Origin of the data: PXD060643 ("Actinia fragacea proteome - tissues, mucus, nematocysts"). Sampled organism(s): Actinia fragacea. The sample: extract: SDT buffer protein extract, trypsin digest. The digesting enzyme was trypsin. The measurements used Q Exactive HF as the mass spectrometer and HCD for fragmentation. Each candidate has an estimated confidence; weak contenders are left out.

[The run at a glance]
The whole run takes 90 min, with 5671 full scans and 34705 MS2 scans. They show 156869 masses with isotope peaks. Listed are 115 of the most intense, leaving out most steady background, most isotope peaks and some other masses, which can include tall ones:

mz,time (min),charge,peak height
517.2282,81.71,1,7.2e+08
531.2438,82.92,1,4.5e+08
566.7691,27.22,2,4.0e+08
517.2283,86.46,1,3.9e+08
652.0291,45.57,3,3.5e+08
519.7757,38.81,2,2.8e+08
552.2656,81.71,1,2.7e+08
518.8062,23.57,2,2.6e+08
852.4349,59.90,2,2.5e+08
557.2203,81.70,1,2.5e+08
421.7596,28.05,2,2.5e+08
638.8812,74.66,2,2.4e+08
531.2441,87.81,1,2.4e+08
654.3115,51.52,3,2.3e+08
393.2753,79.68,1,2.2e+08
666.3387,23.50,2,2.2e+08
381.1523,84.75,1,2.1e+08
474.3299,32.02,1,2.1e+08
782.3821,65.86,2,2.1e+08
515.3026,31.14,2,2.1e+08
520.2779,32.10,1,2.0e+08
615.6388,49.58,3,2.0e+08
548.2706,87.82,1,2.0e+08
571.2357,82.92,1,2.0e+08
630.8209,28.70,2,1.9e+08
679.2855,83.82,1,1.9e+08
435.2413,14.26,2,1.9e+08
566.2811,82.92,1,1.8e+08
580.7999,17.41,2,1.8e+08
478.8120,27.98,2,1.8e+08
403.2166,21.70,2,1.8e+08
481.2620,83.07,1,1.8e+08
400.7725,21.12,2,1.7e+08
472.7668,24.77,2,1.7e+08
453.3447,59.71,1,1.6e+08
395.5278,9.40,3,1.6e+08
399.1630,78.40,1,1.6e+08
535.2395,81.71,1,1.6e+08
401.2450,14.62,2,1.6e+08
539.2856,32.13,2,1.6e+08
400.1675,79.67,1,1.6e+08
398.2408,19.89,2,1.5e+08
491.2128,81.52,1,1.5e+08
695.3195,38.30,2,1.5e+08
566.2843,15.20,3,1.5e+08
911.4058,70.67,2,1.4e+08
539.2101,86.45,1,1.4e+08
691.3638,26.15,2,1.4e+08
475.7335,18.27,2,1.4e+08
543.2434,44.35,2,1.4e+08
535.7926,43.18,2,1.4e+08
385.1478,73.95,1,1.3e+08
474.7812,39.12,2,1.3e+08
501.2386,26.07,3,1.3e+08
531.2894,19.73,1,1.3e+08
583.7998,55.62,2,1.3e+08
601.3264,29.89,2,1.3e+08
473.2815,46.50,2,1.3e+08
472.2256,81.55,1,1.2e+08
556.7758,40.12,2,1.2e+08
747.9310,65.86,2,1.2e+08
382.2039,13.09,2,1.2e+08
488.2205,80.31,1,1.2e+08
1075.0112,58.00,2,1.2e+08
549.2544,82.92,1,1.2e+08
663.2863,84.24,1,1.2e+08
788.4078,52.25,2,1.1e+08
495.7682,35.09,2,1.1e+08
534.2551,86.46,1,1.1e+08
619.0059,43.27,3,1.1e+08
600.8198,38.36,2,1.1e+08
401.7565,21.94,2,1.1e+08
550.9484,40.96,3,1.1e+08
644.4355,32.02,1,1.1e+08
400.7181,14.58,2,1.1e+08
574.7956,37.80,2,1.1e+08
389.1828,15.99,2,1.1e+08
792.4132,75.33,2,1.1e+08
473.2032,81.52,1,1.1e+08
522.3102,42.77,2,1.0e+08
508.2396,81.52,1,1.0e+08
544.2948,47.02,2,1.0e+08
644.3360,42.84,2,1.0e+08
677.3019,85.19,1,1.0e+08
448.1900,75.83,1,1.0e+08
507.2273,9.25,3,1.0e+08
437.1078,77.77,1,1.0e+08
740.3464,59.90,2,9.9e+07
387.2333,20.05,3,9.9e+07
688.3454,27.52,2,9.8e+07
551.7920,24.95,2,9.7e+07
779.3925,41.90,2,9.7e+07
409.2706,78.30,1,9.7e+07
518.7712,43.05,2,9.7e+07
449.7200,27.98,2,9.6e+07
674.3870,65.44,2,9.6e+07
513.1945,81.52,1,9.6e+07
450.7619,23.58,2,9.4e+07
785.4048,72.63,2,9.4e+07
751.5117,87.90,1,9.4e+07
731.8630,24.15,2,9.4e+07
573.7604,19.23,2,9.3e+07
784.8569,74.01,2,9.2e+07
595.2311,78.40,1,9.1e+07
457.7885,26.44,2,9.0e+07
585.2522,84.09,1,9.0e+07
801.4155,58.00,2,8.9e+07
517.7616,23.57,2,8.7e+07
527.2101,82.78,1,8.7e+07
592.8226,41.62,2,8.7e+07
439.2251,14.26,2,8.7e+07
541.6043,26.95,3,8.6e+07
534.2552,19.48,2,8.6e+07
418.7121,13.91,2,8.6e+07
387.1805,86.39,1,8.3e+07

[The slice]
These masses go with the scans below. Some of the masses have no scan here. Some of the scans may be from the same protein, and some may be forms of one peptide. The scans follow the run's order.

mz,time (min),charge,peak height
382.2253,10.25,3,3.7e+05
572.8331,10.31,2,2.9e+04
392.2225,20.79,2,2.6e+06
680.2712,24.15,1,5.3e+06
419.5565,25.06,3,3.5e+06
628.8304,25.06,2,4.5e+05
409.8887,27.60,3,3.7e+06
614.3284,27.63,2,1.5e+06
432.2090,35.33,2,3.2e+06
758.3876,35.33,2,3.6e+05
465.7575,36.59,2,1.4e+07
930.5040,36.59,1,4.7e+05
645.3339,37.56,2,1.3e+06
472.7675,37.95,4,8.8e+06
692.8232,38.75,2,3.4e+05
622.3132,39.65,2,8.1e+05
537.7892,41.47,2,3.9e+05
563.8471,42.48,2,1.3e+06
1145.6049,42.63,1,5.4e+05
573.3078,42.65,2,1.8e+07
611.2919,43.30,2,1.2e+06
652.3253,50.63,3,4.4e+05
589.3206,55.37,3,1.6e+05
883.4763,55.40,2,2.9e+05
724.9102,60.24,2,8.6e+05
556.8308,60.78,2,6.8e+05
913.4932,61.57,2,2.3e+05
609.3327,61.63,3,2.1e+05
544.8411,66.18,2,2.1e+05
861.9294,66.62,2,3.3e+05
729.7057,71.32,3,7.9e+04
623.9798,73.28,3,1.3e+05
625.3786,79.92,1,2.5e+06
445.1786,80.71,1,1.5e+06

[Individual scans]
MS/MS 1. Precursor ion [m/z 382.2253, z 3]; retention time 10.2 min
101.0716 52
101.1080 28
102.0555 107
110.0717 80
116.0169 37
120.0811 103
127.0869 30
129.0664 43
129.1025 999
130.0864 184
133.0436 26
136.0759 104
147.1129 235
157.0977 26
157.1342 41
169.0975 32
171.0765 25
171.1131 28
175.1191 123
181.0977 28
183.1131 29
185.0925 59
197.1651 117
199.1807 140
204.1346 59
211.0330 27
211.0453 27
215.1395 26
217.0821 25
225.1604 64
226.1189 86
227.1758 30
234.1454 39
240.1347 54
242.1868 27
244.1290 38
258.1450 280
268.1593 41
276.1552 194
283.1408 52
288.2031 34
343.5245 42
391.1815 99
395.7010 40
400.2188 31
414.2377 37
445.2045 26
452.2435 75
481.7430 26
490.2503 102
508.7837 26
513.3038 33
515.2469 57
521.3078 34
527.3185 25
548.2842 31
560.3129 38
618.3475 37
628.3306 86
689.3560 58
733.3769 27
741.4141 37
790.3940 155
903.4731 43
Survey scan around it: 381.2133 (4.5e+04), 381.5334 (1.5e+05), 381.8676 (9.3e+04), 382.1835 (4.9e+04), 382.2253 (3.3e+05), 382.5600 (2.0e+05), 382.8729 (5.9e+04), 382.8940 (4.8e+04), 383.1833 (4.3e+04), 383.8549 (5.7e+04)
Peak identities: 101.1080 -> a1, 102.0555 -> imm. E, 129.1025 -> y1-H2O, 130.0864 -> y1-NH3, 147.1129 -> y1, 225.1604 -> b2-NH3, 242.1868 -> b2, 258.1450 -> y2-H2O, 276.1552 -> y2, 391.1815 -> y3, 395.7010 -> y7++, 400.2188 -> internal GDKV, 414.2377 -> internal LGDK, 452.2435 -> y8++, 490.2503 -> y4, 508.7837 -> y9++, 527.3185 -> b5, 618.3475 -> y5, 733.3769 -> y6, 790.3940 -> y7, 903.4731 -> y8
Best candidate: KLLGDKVDEK (99%)

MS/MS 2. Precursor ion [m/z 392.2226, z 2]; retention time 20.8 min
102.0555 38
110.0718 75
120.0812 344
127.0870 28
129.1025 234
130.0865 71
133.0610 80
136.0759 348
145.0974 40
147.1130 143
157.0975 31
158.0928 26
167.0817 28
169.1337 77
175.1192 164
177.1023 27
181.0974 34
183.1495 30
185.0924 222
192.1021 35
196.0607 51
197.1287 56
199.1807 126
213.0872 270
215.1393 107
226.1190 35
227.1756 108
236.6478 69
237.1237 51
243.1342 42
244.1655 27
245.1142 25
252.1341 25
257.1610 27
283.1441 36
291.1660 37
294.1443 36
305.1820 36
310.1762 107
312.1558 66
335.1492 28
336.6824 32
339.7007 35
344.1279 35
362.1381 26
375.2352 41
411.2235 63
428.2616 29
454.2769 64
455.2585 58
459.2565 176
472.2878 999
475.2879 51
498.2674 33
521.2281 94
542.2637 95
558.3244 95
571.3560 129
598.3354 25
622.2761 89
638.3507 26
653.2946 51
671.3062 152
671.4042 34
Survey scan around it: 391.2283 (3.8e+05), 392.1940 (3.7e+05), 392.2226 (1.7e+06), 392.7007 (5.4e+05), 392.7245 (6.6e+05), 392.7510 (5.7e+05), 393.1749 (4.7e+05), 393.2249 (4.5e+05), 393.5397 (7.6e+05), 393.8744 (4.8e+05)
Peak identities: 158.0928 -> y1-NH3, 175.1192 -> y1, 185.0924 -> a2, 213.0872 -> b2, 236.6478 -> y4++, 257.1610 -> y2-NH3, 294.1443 -> b3-H2O, 312.1558 -> b3, 375.2352 -> y3, 454.2769 -> y4-H2O, 455.2585 -> y4-NH3, 472.2878 -> y4, 571.3560 -> y5
Best candidate: DPVPTVR (90%)

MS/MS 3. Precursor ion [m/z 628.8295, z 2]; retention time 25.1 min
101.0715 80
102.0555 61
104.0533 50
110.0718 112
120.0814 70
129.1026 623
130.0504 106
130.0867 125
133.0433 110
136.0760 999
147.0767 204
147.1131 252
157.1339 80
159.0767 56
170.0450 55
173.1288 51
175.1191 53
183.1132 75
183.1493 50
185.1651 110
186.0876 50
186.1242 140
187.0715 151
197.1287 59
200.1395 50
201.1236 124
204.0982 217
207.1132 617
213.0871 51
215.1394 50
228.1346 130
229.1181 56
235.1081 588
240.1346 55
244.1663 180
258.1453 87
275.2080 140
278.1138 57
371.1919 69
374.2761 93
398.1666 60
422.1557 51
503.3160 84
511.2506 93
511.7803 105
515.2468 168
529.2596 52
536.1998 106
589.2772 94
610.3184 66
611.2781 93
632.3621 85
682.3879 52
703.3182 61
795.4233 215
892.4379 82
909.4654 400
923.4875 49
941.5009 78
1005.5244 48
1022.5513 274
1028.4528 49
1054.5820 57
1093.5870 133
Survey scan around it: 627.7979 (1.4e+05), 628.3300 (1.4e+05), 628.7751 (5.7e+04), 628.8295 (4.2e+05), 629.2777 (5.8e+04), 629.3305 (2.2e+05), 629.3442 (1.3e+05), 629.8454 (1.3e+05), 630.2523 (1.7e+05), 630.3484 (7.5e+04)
Peak identities: 102.0555 -> imm. E, 129.1026 -> y1-H2O, 130.0867 -> y1-NH3, 136.0760 -> imm. Y, 147.1131 -> y1, 200.1395 -> internal LN-CO, 201.1236 -> internal EV-CO, 207.1132 -> a2, 228.1346 -> internal LN, 229.1181 -> internal EV, 235.1081 -> b2, 275.2080 -> y2, 278.1138 -> internal NY, 374.2761 -> y3, 422.1557 -> internal YEE, 503.3160 -> y4, 511.7803 -> y8++, 536.1998 -> internal NYEE, 632.3621 -> y5, 795.4233 -> y6, 892.4379 -> y7-NH3, 909.4654 -> y7, 1005.5244 -> y8-NH3, 1022.5513 -> y8, 1093.5870 -> y9
Best candidate: YALNYEEVKK (99%)

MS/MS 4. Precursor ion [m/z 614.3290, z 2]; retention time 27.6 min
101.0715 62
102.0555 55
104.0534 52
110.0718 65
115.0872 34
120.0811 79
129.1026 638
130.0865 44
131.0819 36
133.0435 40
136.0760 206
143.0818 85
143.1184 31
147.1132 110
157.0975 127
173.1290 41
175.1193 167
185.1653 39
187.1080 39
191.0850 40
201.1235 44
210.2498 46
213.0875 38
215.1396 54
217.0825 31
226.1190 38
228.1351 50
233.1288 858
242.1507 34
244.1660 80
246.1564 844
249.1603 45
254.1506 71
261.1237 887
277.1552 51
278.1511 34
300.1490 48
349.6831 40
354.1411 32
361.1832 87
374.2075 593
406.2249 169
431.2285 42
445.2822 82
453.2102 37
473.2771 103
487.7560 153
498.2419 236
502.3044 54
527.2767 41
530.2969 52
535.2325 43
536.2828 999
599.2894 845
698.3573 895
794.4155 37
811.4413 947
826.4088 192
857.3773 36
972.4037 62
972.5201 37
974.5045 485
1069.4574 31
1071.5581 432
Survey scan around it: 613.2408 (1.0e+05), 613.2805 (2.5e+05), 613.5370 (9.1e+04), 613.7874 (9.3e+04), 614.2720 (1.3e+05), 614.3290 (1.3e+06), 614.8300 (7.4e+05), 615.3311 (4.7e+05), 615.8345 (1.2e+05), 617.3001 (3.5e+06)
Peak identities: 110.0718 -> imm. H, 129.1026 -> a2, 136.0760 -> imm. Y, 157.0975 -> b2, 173.1290 -> internal VT-CO, 175.1193 -> y1, 201.1235 -> internal VT, 233.1288 -> internal PY-CO, 246.1564 -> y2, 249.1603 -> internal YL-CO, 254.1506 -> b3, 261.1237 -> internal PY, 277.1552 -> internal YL, 300.1490 -> y5++, 349.6831 -> y6++, 354.1411 -> internal THD, 361.1832 -> y3, 374.2075 -> internal PYL, 406.2249 -> y7++, 453.2102 -> internal VTHD, 473.2771 -> internal VPYL, 487.7560 -> y8++, 498.2419 -> y4, 502.3044 -> a5, 527.2767 -> b10++, 530.2969 -> b5, 536.2828 -> y9++, 599.2894 -> y5, 698.3573 -> y6, 794.4155 -> y7-NH3, 811.4413 -> y7, 974.5045 -> y8, 1071.5581 -> y9
Best candidate: GVPYLVTHDAR (99%)

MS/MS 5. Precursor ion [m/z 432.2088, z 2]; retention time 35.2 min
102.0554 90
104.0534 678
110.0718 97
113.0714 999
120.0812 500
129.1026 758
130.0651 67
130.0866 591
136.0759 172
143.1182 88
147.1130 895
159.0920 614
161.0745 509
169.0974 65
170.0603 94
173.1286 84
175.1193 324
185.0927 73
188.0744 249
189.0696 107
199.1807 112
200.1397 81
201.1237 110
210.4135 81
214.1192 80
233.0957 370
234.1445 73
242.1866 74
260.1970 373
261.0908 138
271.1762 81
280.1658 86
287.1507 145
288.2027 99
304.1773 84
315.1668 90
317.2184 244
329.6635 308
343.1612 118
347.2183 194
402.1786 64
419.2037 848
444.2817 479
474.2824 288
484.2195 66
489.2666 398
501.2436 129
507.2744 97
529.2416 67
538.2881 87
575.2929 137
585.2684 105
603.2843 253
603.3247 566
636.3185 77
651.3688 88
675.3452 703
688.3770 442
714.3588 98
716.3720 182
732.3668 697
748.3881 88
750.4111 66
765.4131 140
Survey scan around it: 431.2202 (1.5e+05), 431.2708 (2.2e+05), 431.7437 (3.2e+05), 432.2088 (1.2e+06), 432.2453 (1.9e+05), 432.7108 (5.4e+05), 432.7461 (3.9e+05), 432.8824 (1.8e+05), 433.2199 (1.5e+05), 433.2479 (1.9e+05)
Peak identities: no assignments
Best candidate: unknown

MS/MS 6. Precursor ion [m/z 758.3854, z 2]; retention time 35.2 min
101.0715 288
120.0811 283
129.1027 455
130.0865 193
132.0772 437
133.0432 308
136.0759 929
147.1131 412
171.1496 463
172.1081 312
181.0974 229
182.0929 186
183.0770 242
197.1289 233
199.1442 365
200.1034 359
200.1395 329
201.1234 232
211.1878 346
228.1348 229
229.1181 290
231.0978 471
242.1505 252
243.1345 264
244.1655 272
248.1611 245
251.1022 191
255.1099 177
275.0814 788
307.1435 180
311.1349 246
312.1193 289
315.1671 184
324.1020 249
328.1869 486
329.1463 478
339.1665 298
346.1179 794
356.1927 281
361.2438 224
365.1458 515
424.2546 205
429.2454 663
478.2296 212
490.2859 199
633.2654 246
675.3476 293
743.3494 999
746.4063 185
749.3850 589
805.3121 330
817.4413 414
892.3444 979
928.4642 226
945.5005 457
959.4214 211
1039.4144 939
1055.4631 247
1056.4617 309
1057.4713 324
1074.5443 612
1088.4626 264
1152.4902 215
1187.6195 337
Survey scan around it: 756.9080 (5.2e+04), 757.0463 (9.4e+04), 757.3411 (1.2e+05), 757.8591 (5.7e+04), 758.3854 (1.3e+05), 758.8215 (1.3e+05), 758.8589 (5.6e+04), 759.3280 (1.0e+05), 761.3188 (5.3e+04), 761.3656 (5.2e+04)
Peak identities: 101.0715 -> a1, 129.1027 -> y1-H2O, 130.0865 -> y1-NH3, 147.1131 -> y1, 172.1081 -> a2, 182.0929 -> b2-H2O, 183.0770 -> b2-NH3, 200.1034 -> b2, 248.1611 -> y2, 311.1349 -> b3-H2O, 312.1193 -> b3-NH3, 329.1463 -> b3, 361.2438 -> y3, 490.2859 -> y4, 746.4063 -> y6, 749.3850 -> prec-H2O++, 817.4413 -> y7, 945.5005 -> y8, 1074.5443 -> y9, 1187.6195 -> y10
Best candidate: QAELEQAQQELTK (99%)

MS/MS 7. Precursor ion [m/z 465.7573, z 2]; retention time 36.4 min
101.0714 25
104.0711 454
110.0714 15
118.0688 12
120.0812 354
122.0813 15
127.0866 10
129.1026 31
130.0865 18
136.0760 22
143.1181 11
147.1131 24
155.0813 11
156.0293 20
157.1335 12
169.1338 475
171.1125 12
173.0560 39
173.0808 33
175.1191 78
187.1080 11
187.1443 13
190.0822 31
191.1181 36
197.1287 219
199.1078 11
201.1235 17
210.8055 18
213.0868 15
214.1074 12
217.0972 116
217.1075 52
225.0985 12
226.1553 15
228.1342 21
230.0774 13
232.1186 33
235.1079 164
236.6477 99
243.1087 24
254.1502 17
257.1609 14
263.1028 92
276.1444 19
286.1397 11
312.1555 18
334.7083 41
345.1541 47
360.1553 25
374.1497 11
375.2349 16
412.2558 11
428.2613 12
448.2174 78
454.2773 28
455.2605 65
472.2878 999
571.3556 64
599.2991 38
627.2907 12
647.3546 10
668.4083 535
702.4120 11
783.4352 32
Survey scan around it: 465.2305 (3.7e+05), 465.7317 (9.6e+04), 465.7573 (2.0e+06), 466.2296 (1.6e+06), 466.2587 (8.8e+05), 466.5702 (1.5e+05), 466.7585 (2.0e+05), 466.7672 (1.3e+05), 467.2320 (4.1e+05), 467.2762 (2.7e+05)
Compared with scan 2, this peptide measures about 147.07 Da heavier. Recurring here: scan 2's y1, y3, y4, y4++ and y5. Shifted by that mass: scan 2's b2 to 360.1553 (b3 here).
Peak identities: 120.0812 -> imm. F, 169.1338 -> internal PV-CO, 171.1125 -> internal PT-CO, 175.1191 -> y1, 197.1287 -> internal PV, 199.1078 -> internal PT, 201.1235 -> internal TV, 213.0868 -> internal DP, 228.1342 -> y4-NH3++, 235.1079 -> a2, 236.6477 -> y4++, 257.1609 -> y2-NH3, 263.1028 -> b2, 312.1555 -> internal DPV, 334.7083 -> y6++, 360.1553 -> b3, 375.2349 -> y3, 454.2773 -> y4-H2O, 455.2605 -> y4-NH3, 472.2878 -> y4, 571.3556 -> y5, 668.4083 -> y6, 783.4352 -> y7
Best candidate: FDPVPTVR (99%)

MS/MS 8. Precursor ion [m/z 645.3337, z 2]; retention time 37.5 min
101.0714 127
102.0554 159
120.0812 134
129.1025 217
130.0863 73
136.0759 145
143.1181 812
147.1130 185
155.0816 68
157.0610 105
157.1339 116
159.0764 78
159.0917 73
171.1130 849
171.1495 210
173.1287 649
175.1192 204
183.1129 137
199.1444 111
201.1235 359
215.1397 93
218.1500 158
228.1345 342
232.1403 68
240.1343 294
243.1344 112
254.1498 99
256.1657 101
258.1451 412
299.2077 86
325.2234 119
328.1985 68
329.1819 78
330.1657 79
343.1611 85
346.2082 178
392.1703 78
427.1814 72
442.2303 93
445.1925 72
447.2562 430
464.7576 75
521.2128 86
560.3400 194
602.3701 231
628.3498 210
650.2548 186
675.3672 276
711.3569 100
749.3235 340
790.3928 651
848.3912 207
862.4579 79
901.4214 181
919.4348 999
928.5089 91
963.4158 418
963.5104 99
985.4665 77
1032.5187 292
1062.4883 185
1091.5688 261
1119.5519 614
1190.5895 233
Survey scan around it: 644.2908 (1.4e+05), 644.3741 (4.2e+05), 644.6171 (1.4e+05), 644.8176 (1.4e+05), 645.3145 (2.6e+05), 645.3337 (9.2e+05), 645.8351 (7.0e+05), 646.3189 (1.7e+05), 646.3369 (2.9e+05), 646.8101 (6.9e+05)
Peak identities: 101.0714 -> imm. Q, 102.0554 -> imm. E, 129.1025 -> y1-H2O, 130.0863 -> y1-NH3, 143.1181 -> a2, 147.1130 -> y1, 159.0764 -> internal AS, 171.1130 -> b2, 201.1235 -> y2-NH3, 215.1397 -> internal IT, 218.1500 -> y2, 240.1343 -> b3-H2O, 243.1344 -> internal LE, 258.1451 -> b3, 328.1985 -> y3-H2O, 329.1819 -> y3-NH3, 330.1657 -> internal SLE, 346.2082 -> y3, 445.1925 -> internal SLED, 447.2562 -> y4, 560.3400 -> y5, 675.3672 -> y6, 790.3928 -> y7, 901.4214 -> y8-H2O, 919.4348 -> y8, 1032.5187 -> y9, 1119.5519 -> y10, 1190.5895 -> y11
Best candidate: VASLEDDITQAK (99%)

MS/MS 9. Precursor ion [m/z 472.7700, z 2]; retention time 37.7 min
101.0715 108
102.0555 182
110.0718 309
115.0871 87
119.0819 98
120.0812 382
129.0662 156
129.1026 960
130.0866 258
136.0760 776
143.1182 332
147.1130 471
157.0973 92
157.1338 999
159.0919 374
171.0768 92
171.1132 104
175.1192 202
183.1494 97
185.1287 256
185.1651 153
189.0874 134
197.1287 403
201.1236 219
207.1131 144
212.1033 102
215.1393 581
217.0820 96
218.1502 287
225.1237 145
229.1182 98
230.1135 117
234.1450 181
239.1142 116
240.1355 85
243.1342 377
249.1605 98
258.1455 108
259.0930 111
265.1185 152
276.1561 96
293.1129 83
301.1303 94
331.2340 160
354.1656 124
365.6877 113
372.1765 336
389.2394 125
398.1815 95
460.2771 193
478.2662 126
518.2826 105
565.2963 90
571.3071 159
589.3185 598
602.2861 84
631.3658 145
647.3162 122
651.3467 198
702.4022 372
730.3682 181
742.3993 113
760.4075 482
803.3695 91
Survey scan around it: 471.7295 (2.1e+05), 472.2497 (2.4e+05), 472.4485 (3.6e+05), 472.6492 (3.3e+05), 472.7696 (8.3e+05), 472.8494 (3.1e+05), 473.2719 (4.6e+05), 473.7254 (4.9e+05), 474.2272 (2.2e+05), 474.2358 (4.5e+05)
Peak identities: 102.0555 -> a1, 129.1026 -> y1-H2O, 130.0866 -> y1-NH3, 147.1130 -> y1, 201.1236 -> y2-NH3, 215.1393 -> a2, 218.1502 -> y2, 225.1237 -> b2-H2O, 243.1342 -> b2, 331.2340 -> y3, 354.1656 -> internal IEE-H2O, 372.1765 -> internal IEE, 460.2771 -> y4, 571.3071 -> y5-H2O, 589.3185 -> y5, 702.4022 -> y6
Best candidate: ELIEEIAK (99%)

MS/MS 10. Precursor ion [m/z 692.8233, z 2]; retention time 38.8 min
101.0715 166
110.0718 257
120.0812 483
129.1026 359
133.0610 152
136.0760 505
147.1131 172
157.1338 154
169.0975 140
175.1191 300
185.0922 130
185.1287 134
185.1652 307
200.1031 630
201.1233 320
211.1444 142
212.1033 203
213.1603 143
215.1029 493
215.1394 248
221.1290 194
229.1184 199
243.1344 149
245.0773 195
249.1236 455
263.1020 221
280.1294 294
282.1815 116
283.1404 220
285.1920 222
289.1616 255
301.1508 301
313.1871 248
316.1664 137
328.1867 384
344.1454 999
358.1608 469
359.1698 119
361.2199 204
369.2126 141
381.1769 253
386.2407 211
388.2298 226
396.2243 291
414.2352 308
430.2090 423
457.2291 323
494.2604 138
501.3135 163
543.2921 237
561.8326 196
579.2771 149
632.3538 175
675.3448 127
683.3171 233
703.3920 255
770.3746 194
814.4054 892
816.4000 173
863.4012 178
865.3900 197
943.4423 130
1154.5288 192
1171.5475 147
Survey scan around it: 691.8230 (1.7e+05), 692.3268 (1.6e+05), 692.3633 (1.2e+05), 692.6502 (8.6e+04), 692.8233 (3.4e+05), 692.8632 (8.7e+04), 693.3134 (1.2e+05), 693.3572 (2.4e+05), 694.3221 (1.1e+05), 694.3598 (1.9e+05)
Peak identities: 120.0812 -> imm. F, 175.1191 -> y1, 263.1020 -> b2, 289.1616 -> y3, 388.2298 -> y4, 501.3135 -> y5, 632.3538 -> y6, 703.3920 -> y7
Best candidate: FDTGNM[+15.9949]AMIVGGR (90%)

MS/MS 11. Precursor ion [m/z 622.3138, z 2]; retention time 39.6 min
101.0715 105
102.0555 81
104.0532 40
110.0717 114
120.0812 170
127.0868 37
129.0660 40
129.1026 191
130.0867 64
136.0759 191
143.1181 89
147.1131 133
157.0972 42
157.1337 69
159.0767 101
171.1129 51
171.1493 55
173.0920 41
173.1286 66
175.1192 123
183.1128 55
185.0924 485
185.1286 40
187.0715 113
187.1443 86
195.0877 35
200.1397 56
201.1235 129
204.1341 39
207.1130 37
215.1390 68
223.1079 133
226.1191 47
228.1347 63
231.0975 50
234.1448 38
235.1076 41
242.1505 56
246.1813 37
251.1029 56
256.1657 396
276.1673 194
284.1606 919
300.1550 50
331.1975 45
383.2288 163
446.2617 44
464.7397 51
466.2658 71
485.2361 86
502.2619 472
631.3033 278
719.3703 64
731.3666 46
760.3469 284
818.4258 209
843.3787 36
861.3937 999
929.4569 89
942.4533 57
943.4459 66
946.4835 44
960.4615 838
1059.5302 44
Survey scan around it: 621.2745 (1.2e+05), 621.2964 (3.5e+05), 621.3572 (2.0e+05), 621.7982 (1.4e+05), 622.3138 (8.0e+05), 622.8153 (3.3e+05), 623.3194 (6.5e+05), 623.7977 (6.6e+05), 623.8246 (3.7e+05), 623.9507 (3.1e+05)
Peak identities: 102.0555 -> imm. E, 143.1181 -> internal AV-CO, 157.0972 -> a2, 171.1129 -> internal AV, 173.1286 -> internal VT-CO, 175.1192 -> y1, 183.1128 -> internal VT-H2O, 185.0924 -> b2, 201.1235 -> internal VT, 231.0975 -> internal TE, 256.1657 -> a3, 276.1673 -> y2, 284.1606 -> b3, 383.2288 -> b4, 466.2658 -> b5-H2O, 485.2361 -> y4-NH3, 502.2619 -> y4, 631.3033 -> y5, 760.3469 -> y6, 843.3787 -> y7-H2O, 861.3937 -> y7, 942.4533 -> y8-H2O, 960.4615 -> y8, 1059.5302 -> y9
Best candidate: [+42.0106]-AAVVTEEPETR (99%)

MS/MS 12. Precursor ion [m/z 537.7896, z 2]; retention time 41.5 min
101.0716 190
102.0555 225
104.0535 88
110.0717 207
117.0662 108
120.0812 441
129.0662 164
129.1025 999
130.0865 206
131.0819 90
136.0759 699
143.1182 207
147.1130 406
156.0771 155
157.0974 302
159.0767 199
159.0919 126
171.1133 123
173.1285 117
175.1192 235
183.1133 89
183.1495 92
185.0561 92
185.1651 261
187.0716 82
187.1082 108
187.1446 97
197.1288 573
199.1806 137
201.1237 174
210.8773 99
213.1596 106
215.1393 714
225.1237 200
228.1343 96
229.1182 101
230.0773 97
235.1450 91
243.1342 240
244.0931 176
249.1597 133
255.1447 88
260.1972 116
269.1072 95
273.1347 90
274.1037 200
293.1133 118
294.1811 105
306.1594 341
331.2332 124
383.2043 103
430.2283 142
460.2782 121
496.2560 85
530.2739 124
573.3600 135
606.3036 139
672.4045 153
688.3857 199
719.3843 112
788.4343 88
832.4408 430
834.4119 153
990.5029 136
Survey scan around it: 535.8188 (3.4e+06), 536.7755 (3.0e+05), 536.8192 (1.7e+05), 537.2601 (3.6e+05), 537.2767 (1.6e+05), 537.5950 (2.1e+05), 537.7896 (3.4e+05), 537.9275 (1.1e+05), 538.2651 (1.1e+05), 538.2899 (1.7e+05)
Peak identities: 102.0555 -> a1, 129.1025 -> y1-H2O, 130.0865 -> y1-NH3, 147.1130 -> y1, 215.1393 -> a2, 225.1237 -> b2-H2O, 243.1342 -> b2, 260.1972 -> y2, 331.2332 -> y3, 460.2782 -> y4, 573.3600 -> y5, 688.3857 -> y6, 832.4408 -> y8
Best candidate: EIGSDLEALK (99%)

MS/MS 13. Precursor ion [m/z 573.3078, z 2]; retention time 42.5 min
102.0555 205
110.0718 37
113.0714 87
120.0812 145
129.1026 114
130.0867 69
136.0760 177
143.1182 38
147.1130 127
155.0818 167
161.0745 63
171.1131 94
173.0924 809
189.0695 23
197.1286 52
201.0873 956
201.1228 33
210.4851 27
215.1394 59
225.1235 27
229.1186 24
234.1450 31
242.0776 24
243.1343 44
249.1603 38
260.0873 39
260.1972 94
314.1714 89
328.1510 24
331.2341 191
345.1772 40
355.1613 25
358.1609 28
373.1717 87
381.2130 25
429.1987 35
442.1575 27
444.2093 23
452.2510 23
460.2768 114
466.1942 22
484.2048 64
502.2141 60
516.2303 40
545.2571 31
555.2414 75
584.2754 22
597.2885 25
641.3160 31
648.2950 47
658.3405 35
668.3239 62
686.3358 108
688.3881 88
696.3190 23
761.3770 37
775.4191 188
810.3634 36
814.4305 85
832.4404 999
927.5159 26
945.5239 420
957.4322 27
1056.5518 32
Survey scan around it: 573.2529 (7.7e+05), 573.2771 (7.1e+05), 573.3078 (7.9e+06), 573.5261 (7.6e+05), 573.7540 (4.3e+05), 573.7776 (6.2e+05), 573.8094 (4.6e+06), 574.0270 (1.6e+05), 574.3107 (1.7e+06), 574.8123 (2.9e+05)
Compared with scan 12, the neutral mass is about 71.04 Da heavier. Recurring here: that scan's y1, y2, y3, y4, y6 and y8. Shifted by that mass: that scan's b2 to 314.1714 (b3 here).
Peak identities: 102.0555 -> imm. E, 129.1026 -> y1-H2O, 130.0867 -> y1-NH3, 143.1182 -> internal IG-CO, 147.1130 -> y1, 171.1131 -> internal IG, 173.0924 -> a2, 201.0873 -> b2, 201.1228 -> internal DL-CO, 215.1394 -> internal EI-CO, 225.1235 -> internal EI-H2O, 229.1186 -> internal DL, 242.0776 -> internal GSD-H2O, 243.1343 -> internal EI, 260.0873 -> internal GSD, 260.1972 -> y2, 314.1714 -> b3, 331.2341 -> y3, 358.1609 -> internal DLE, 373.1717 -> internal IGSD, 429.1987 -> internal DLEA, 460.2768 -> y4, 555.2414 -> b6-H2O, 658.3405 -> a7, 668.3239 -> b7-H2O, 686.3358 -> b7, 688.3881 -> y6, 775.4191 -> y7, 814.4305 -> y8-H2O, 832.4404 -> y8, 927.5159 -> y9-H2O, 945.5239 -> y9, 1056.5518 -> y10-H2O
Best candidate: AEIGSDLEALK (99%)

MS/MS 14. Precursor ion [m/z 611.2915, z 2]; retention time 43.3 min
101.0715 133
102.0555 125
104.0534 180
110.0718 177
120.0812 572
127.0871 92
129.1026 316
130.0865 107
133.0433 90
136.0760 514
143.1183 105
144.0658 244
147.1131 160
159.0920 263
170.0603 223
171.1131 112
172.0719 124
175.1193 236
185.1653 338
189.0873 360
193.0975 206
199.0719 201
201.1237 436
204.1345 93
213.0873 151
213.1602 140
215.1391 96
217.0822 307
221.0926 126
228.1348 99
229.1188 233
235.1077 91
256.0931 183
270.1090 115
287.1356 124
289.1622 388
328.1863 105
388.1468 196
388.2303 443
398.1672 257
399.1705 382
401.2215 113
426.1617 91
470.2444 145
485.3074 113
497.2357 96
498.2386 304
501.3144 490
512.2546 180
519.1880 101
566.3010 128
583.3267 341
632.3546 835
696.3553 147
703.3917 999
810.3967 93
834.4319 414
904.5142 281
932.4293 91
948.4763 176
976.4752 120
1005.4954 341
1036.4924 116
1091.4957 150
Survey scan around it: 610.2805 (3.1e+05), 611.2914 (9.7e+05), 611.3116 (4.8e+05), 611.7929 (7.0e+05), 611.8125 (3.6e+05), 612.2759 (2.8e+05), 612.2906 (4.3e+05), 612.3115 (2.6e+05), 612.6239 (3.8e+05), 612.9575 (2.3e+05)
Compared with scan 10, this peptide measures about 163.06 Da lighter. Shared peaks include that scan's y1, y3, y4, y5, y6 and y7.
Peak identities: 104.0534 -> imm. M, 175.1193 -> y1, 189.0873 -> a2, 199.0719 -> b2-H2O, 217.0822 -> b2, 256.0931 -> b3-H2O, 289.1622 -> y3, 388.1468 -> b4, 388.2303 -> y4, 401.2215 -> internal MIVG, 501.3144 -> y5, 519.1880 -> b5, 632.3546 -> y6, 703.3917 -> y7, 834.4319 -> y8, 948.4763 -> y9, 1005.4954 -> y10
Best candidate: DTGNMAMIVGGR (99%)

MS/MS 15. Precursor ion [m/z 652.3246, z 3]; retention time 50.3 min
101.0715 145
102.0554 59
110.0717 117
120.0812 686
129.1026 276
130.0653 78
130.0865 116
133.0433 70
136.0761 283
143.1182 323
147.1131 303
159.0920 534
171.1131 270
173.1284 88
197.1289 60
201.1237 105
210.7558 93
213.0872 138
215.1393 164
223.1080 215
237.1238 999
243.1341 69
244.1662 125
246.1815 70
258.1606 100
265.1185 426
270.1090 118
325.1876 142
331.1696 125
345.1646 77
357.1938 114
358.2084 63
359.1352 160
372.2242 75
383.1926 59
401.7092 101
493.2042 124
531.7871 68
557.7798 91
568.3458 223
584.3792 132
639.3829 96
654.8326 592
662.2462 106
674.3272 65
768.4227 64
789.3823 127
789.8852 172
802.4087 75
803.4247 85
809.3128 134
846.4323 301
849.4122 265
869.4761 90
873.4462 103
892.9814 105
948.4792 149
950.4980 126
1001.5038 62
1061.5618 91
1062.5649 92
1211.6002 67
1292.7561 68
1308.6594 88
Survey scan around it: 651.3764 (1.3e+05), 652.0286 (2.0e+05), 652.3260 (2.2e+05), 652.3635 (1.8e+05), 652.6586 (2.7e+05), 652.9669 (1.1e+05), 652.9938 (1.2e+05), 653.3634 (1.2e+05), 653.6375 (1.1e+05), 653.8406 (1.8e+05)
Peak identities: 102.0554 -> imm. E, 110.0717 -> imm. H, 129.1026 -> y1-H2O, 130.0865 -> y1-NH3, 136.0761 -> imm. Y, 147.1131 -> y1, 159.0920 -> imm. W, 237.1238 -> a2, 246.1815 -> y2, 265.1185 -> b2, 270.1090 -> internal GPD, 383.1926 -> internal IGPD, 557.7798 -> y9++, 654.8326 -> y11++, 789.3823 -> y14++, 789.8852 -> y14++ 13C, 1211.6002 -> y10, 1308.6594 -> y11
Best candidate: TYIGPDPPHTLSDEWVK (90%)

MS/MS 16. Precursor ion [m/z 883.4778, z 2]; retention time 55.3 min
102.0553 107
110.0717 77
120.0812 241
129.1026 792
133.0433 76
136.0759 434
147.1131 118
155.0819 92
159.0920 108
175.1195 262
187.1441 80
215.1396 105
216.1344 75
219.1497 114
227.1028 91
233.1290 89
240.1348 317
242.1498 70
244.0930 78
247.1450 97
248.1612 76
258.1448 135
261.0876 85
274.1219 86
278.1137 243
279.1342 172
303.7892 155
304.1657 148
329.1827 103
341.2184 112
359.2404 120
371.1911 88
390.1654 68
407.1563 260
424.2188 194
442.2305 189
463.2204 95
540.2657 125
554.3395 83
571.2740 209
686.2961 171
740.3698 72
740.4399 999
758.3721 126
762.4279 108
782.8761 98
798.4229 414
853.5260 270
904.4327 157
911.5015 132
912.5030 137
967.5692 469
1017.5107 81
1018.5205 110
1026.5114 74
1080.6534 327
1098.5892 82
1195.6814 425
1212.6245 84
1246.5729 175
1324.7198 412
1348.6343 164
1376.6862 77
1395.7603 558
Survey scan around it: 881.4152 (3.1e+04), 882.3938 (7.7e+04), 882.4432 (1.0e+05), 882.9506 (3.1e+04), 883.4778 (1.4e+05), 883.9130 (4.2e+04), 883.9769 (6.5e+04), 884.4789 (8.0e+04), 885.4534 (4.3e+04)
Peak identities: 102.0553 -> imm. E, 175.1195 -> y1, 240.1348 -> internal EK-H2O, 258.1448 -> internal EK, 329.1827 -> internal EKA, 341.2184 -> internal LNL, 359.2404 -> y3, 371.1911 -> b3, 424.2188 -> b4-H2O, 442.2305 -> b4, 571.2740 -> b5, 686.2961 -> b6, 740.4399 -> y7, 762.4279 -> y14++, 853.5260 -> y8, 967.5692 -> y9, 1026.5114 -> b9, 1080.6534 -> y10, 1195.6814 -> y11, 1324.7198 -> y12, 1395.7603 -> y13
Best candidate: [+42.0106]-AEKAEDLNLPNAVIAR (99%)

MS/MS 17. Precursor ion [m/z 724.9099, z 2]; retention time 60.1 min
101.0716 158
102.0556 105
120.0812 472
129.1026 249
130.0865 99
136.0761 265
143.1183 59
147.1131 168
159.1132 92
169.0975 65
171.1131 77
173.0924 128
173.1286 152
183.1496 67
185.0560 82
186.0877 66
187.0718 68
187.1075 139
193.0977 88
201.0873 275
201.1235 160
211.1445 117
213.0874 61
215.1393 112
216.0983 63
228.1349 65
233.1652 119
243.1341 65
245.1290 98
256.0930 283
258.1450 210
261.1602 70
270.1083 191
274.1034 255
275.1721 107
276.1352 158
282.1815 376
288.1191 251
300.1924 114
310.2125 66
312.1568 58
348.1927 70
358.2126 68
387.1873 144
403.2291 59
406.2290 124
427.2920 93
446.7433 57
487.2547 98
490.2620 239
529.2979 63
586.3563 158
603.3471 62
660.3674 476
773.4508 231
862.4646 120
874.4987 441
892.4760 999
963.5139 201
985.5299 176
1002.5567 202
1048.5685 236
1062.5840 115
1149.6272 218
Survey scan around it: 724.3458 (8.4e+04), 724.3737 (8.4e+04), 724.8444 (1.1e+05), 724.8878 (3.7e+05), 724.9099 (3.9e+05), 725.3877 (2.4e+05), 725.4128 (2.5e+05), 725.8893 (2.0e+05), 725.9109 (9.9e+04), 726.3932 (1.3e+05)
Peak identities: 101.0716 -> imm. Q, 120.0812 -> imm. F, 129.1026 -> y1-H2O, 130.0865 -> y1-NH3, 147.1131 -> y1, 159.1132 -> a2, 169.0975 -> b2-H2O, 187.1075 -> b2, 258.1450 -> y2-NH3, 275.1721 -> y2, 282.1815 -> b3-H2O, 300.1924 -> b3, 348.1927 -> internal SLF, 403.2291 -> y3, 490.2620 -> y4, 603.3471 -> y5, 660.3674 -> y6, 773.4508 -> y7, 874.4987 -> y8, 985.5299 -> y9-NH3, 1002.5567 -> y9, 1149.6272 -> y10
Best candidate: VSLFQTIGLSQQK (99%)

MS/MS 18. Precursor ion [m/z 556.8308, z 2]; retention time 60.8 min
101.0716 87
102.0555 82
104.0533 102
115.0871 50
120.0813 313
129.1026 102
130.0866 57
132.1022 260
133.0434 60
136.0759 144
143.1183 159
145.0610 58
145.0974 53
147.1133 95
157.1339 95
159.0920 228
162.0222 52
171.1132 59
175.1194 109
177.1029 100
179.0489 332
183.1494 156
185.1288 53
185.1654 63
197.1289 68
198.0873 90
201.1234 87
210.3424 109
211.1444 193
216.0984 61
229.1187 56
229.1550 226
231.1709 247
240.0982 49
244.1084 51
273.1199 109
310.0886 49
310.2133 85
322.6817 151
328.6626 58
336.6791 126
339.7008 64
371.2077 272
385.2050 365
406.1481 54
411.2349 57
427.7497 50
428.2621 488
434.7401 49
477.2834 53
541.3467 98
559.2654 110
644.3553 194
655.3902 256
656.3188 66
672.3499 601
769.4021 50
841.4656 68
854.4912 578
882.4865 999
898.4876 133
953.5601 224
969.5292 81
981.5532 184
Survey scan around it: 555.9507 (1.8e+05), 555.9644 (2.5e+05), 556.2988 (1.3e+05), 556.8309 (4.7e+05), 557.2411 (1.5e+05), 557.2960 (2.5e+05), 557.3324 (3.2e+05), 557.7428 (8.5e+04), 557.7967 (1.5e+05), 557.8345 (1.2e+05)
Peak identities: 102.0555 -> imm. E, 132.1022 -> y1, 133.0434 -> imm. C(cam), 231.1709 -> y2, 310.2133 -> internal PLV, 336.6791 -> b5++, 385.2050 -> b6++, 559.2654 -> b4, 644.3553 -> a5, 672.3499 -> b5, 769.4021 -> b6, 854.4912 -> a7, 882.4865 -> b7, 953.5601 -> a8, 981.5532 -> b8
Best candidate: LREC[+57.0215]LPLVI (98%)

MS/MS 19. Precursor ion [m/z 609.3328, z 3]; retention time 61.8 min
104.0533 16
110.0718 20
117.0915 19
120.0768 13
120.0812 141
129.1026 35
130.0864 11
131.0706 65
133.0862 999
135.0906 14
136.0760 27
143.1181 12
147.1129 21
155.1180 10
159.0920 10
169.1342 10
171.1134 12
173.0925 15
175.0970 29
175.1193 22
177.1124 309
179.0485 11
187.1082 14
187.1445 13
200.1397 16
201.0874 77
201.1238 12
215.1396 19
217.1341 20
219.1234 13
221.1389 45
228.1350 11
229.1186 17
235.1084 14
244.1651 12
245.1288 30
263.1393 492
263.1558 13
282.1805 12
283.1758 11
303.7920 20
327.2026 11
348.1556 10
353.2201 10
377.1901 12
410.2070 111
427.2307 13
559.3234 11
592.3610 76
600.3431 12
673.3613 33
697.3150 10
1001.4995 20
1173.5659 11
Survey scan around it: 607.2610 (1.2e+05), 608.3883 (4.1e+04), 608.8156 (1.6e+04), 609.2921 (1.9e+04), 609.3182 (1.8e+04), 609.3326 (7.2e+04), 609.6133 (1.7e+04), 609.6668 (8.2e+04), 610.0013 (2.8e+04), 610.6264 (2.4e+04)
Peak identities: 175.1193 -> y1, 200.1397 -> a2, 228.1350 -> b2, 410.2070 -> b4-NH3, 427.2307 -> b4, 559.3234 -> y5, 673.3613 -> y6, 1001.4995 -> y10, 1173.5659 -> y12
Best candidate: NIQALIATGGDVNAAIER (90%)

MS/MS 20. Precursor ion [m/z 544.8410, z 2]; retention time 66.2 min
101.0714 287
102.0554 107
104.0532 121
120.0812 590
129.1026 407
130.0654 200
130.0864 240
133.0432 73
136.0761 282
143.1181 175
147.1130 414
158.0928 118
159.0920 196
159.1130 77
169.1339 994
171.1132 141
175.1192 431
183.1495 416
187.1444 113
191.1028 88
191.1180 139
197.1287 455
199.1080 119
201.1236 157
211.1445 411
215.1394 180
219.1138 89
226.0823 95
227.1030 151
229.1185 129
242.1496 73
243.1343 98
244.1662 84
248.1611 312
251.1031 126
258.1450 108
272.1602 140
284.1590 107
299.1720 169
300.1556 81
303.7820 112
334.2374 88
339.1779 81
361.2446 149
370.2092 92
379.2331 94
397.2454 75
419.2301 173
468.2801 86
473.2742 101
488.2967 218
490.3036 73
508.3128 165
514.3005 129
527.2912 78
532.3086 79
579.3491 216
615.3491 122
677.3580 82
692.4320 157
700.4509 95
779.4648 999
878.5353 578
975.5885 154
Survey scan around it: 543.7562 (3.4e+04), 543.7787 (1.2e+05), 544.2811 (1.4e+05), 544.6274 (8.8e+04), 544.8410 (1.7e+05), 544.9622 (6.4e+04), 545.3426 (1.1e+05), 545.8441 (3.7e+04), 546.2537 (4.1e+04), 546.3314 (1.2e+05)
Peak identities: 120.0812 -> imm. F, 129.1026 -> y1-H2O, 130.0864 -> y1-NH3, 147.1130 -> y1, 169.1339 -> internal PV-CO, 183.1495 -> a2, 187.1444 -> internal LT-CO, 191.1180 -> internal AF-CO, 197.1287 -> internal PV, 201.1236 -> internal SL, 211.1445 -> b2, 215.1394 -> internal LT, 219.1138 -> internal AF, 248.1611 -> y2, 272.1602 -> internal SLA, 284.1590 -> internal PVS, 361.2446 -> y3, 379.2331 -> b4-H2O, 397.2454 -> b4, 419.2301 -> internal SLAF, 468.2801 -> internal PVSLA, 488.2967 -> y9++, 490.3036 -> y4-H2O, 508.3128 -> y4, 579.3491 -> y5, 615.3491 -> internal PVSLAF, 692.4320 -> y6, 779.4648 -> y7, 878.5353 -> y8, 975.5885 -> y9
Best candidate: LPVSLAFLTK (99%)

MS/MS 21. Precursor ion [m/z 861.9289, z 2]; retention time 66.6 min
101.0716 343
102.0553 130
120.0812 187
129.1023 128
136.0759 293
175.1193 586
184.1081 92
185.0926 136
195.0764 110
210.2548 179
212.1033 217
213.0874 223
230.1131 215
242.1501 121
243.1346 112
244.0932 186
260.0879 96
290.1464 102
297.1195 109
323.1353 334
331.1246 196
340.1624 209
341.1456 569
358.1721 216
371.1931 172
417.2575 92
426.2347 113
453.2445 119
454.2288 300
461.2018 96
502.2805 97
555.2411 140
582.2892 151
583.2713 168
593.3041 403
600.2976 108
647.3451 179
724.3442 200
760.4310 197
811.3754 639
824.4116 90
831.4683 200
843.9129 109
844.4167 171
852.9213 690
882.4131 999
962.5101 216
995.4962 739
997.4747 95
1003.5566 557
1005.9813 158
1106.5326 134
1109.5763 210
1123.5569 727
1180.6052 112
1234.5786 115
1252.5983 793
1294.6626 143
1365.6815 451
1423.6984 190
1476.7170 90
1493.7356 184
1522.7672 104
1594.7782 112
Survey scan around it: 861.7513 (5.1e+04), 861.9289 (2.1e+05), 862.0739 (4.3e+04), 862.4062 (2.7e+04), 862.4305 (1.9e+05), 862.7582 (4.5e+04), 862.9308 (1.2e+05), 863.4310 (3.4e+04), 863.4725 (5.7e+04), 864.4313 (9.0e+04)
Peak identities: 101.0716 -> a1, 102.0553 -> imm. E, 120.0812 -> imm. F, 175.1193 -> y1, 212.1033 -> b2-H2O, 213.0874 -> b2-NH3, 230.1131 -> b2, 242.1501 -> internal QL, 243.1346 -> internal LE, 290.1464 -> y2, 340.1624 -> b3-H2O, 341.1456 -> b3-NH3, 358.1721 -> b3, 371.1931 -> internal QLE, 453.2445 -> b4-H2O, 454.2288 -> b4-NH3, 582.2892 -> b5-H2O, 583.2713 -> b5-NH3, 593.3041 -> y5, 600.2976 -> b5, 724.3442 -> y6, 811.3754 -> y7, 824.4116 -> b7-NH3, 852.9213 -> prec-H2O++, 882.4131 -> y8, 995.4962 -> y9, 1106.5326 -> y10-NH3, 1123.5569 -> y10, 1234.5786 -> y11-H2O, 1252.5983 -> y11, 1365.6815 -> y12, 1476.7170 -> y13-NH3, 1493.7356 -> y13, 1594.7782 -> y14
Best candidate: QTQLEQLASMGFVDR (99%)

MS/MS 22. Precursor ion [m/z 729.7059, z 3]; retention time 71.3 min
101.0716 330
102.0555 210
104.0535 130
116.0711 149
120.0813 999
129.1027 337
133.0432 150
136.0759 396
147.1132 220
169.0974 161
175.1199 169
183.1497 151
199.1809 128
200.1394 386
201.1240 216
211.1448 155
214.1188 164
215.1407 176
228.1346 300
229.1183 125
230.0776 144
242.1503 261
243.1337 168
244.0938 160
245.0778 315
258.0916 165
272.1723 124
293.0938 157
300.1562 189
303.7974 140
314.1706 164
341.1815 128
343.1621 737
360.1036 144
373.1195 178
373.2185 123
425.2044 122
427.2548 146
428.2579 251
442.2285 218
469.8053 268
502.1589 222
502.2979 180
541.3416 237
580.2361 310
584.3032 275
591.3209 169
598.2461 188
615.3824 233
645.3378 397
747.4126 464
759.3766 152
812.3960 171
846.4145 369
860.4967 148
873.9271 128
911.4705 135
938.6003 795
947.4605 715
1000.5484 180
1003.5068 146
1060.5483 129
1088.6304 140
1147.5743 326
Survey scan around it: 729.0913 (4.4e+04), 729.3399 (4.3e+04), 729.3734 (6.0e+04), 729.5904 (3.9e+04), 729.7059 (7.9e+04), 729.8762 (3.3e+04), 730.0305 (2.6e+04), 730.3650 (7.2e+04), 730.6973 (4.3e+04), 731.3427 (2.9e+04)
Peak identities: 101.0716 -> a1, 102.0555 -> imm. E, 104.0535 -> imm. M, 175.1199 -> y1, 242.1503 -> b2, 314.1706 -> y5-H2O++, 343.1621 -> internal LDN, 584.3032 -> b5, 645.3378 -> y5, 759.3766 -> y6, 812.3960 -> b7, 846.4145 -> y7, 911.4705 -> b8, 947.4605 -> y8, 1060.5483 -> y9, 1147.5743 -> y10
Best candidate: QILDNPMVQSITSNPELMR via the M+1 peak (99%)

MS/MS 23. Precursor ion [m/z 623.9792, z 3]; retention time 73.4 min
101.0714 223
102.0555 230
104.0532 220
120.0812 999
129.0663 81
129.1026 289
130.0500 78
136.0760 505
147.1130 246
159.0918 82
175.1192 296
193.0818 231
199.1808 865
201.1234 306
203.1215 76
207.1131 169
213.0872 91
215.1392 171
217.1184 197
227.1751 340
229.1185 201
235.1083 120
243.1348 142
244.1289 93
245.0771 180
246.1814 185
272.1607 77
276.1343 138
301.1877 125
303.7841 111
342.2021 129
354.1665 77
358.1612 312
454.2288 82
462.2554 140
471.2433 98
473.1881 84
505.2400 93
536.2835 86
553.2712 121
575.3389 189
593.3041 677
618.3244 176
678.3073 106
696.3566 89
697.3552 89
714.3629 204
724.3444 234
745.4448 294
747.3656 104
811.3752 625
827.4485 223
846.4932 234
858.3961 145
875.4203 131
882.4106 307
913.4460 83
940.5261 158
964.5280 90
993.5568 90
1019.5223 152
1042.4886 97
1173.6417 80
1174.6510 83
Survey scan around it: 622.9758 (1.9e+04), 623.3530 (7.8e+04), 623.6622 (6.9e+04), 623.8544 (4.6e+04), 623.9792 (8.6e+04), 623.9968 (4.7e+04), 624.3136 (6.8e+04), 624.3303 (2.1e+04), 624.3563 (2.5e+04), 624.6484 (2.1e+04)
Against scan 21, this peptide measures about 147.07 Da heavier. The peaks in common include that scan's y1, y5, y6, y7 and y8. Shifted by that mass: scan 21's b3 to 505.2400 (b4 here), b5 to 747.3656 (b6 here).
Peak identities: 101.0714 -> imm. Q, 102.0555 -> imm. E, 104.0532 -> imm. M, 120.0812 -> imm. F, 175.1192 -> y1, 272.1607 -> internal LAS, 276.1343 -> b2, 354.1665 -> y6-NH3++, 505.2400 -> b4, 536.2835 -> y4, 553.2712 -> y10-H2O++, 593.3041 -> y5, 618.3244 -> b5, 724.3444 -> y6, 747.3656 -> b6, 811.3752 -> y7, 858.3961 -> b7-NH3, 875.4203 -> b7, 882.4106 -> y8
Best candidate: FQTQLEQLASMGFVDR (99%)

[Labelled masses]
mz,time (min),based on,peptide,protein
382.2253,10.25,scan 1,KLLGDKVDEK,Prominin-1-A-like isoform X1 (A0A6P8HTV5)
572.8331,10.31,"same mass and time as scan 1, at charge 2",KLLGDKVDEK,Prominin-1-A-like isoform X1 (A0A6P8HTV5)
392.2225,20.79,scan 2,DPVPTVR,"Cytochrome c oxidase subunit 4 isoform 1, mitochondrial-like (A0A6P8I3G1)"
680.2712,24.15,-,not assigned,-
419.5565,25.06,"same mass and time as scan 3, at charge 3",YALNYEEVKK,40S ribosomal protein S4 (A0A6P8HDA6)
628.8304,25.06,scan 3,YALNYEEVKK,40S ribosomal protein S4 (A0A6P8HDA6)
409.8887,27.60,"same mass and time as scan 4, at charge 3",GVPYLVTHDAR,40S ribosomal protein S4 (A0A6P8HDA6)
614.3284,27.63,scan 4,GVPYLVTHDAR,40S ribosomal protein S4 (A0A6P8HDA6)
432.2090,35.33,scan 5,not assigned,-
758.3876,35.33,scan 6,QAELEQAQQELTK,Leucine zipper transcription factor-like protein 1 (A0A6P8IBW7)
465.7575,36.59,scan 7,FDPVPTVR,"Cytochrome c oxidase subunit 4 isoform 1, mitochondrial-like (A0A6P8I3G1)"
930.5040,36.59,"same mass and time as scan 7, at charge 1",FDPVPTVR,"Cytochrome c oxidase subunit 4 isoform 1, mitochondrial-like (A0A6P8I3G1)"
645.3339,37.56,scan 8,VASLEDDITQAK,Leucine zipper transcription factor-like protein 1 (A0A6P8IBW7)
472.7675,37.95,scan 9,ELIEEIAK,Leucine zipper transcription factor-like protein 1 (A0A6P8IBW7)
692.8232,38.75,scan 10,FDTGNM[+15.9949]AMIVGGR,40S ribosomal protein S4 (A0A6P8HDA6)
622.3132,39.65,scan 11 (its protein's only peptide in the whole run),[+42.0106]-AAVVTEEPETR,Methionine aminopeptidase 2 (A0A6P8ICC5) (rests on one peptide)
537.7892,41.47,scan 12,EIGSDLEALK,"Cytochrome c oxidase subunit 4 isoform 1, mitochondrial-like (A0A6P8I3G1)"
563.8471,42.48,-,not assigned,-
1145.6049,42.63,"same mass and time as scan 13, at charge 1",AEIGSDLEALK,"Cytochrome c oxidase subunit 4 isoform 1, mitochondrial-like (A0A6P8I3G1)"
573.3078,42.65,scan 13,AEIGSDLEALK,"Cytochrome c oxidase subunit 4 isoform 1, mitochondrial-like (A0A6P8I3G1)"
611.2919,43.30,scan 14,DTGNMAMIVGGR,40S ribosomal protein S4 (A0A6P8HDA6)
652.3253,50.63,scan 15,TYIGPDPPHTLSDEWVK,"Cytochrome c oxidase subunit 4 isoform 1, mitochondrial-like (A0A6P8I3G1)"
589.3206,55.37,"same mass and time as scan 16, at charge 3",[+42.0106]-AEKAEDLNLPNAVIAR,DNA polymerase epsilon subunit 3 (A0A6P8IX46)
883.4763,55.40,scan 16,[+42.0106]-AEKAEDLNLPNAVIAR,DNA polymerase epsilon subunit 3 (A0A6P8IX46)
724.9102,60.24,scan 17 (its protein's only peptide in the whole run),VSLFQTIGLSQQK,Probable glutamine--tRNA ligase (A0A6P8J047) (rests on one peptide)
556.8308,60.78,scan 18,LREC[+57.0215]LPLVI,40S ribosomal protein S4 (A0A6P8HDA6)
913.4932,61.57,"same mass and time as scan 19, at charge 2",NIQALIATGGDVNAAIER,Ubiquilin (A0A6P8IDY6)
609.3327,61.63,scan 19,NIQALIATGGDVNAAIER,Ubiquilin (A0A6P8IDY6)
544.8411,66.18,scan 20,LPVSLAFLTK,Protein scribble homolog (A0A6P8HJ82)
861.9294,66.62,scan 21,QTQLEQLASMGFVDR,Ubiquilin (A0A6P8IDY6)
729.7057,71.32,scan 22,QILDNPMVQSITSNPELMR via the M+1 peak,Ubiquilin (A0A6P8IDY6)
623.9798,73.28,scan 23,FQTQLEQLASMGFVDR,Ubiquilin (A0A6P8IDY6)
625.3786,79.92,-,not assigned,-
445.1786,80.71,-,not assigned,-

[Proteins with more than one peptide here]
- Scans 2, 7, 12, 13 and 15: 5 peptides of Cytochrome c oxidase subunit 4 isoform 1, mitochondrial-like (LOC116297861, A0A6P8I3G1, Actinia tenebrosa). These scans cover residues 24-42 and 102-118 of its 139 residues.
- Scans 3, 4, 10, 14 and 18: 5 peptides of 40S ribosomal protein S4 (LOC116290685, A0A6P8HDA6, Actinia tenebrosa). These scans cover residues 66-74, 82-91, 163-173 and 203-215 of its 290 residues.
- Scans 6, 8 and 9: 3 peptides of Leucine zipper transcription factor-like protein 1 (LOC116298142, A0A6P8IBW7, Actinia tenebrosa). These scans cover residues 108-115, 237-248 and 255-267 of its 303 residues.
- Scans 19, 21, 22 and 23: 4 peptides of Ubiquilin (LOC116300096, A0A6P8IDY6, Actinia tenebrosa). These scans cover residues 160-178, 548-563 and 566-583 of its 586 residues.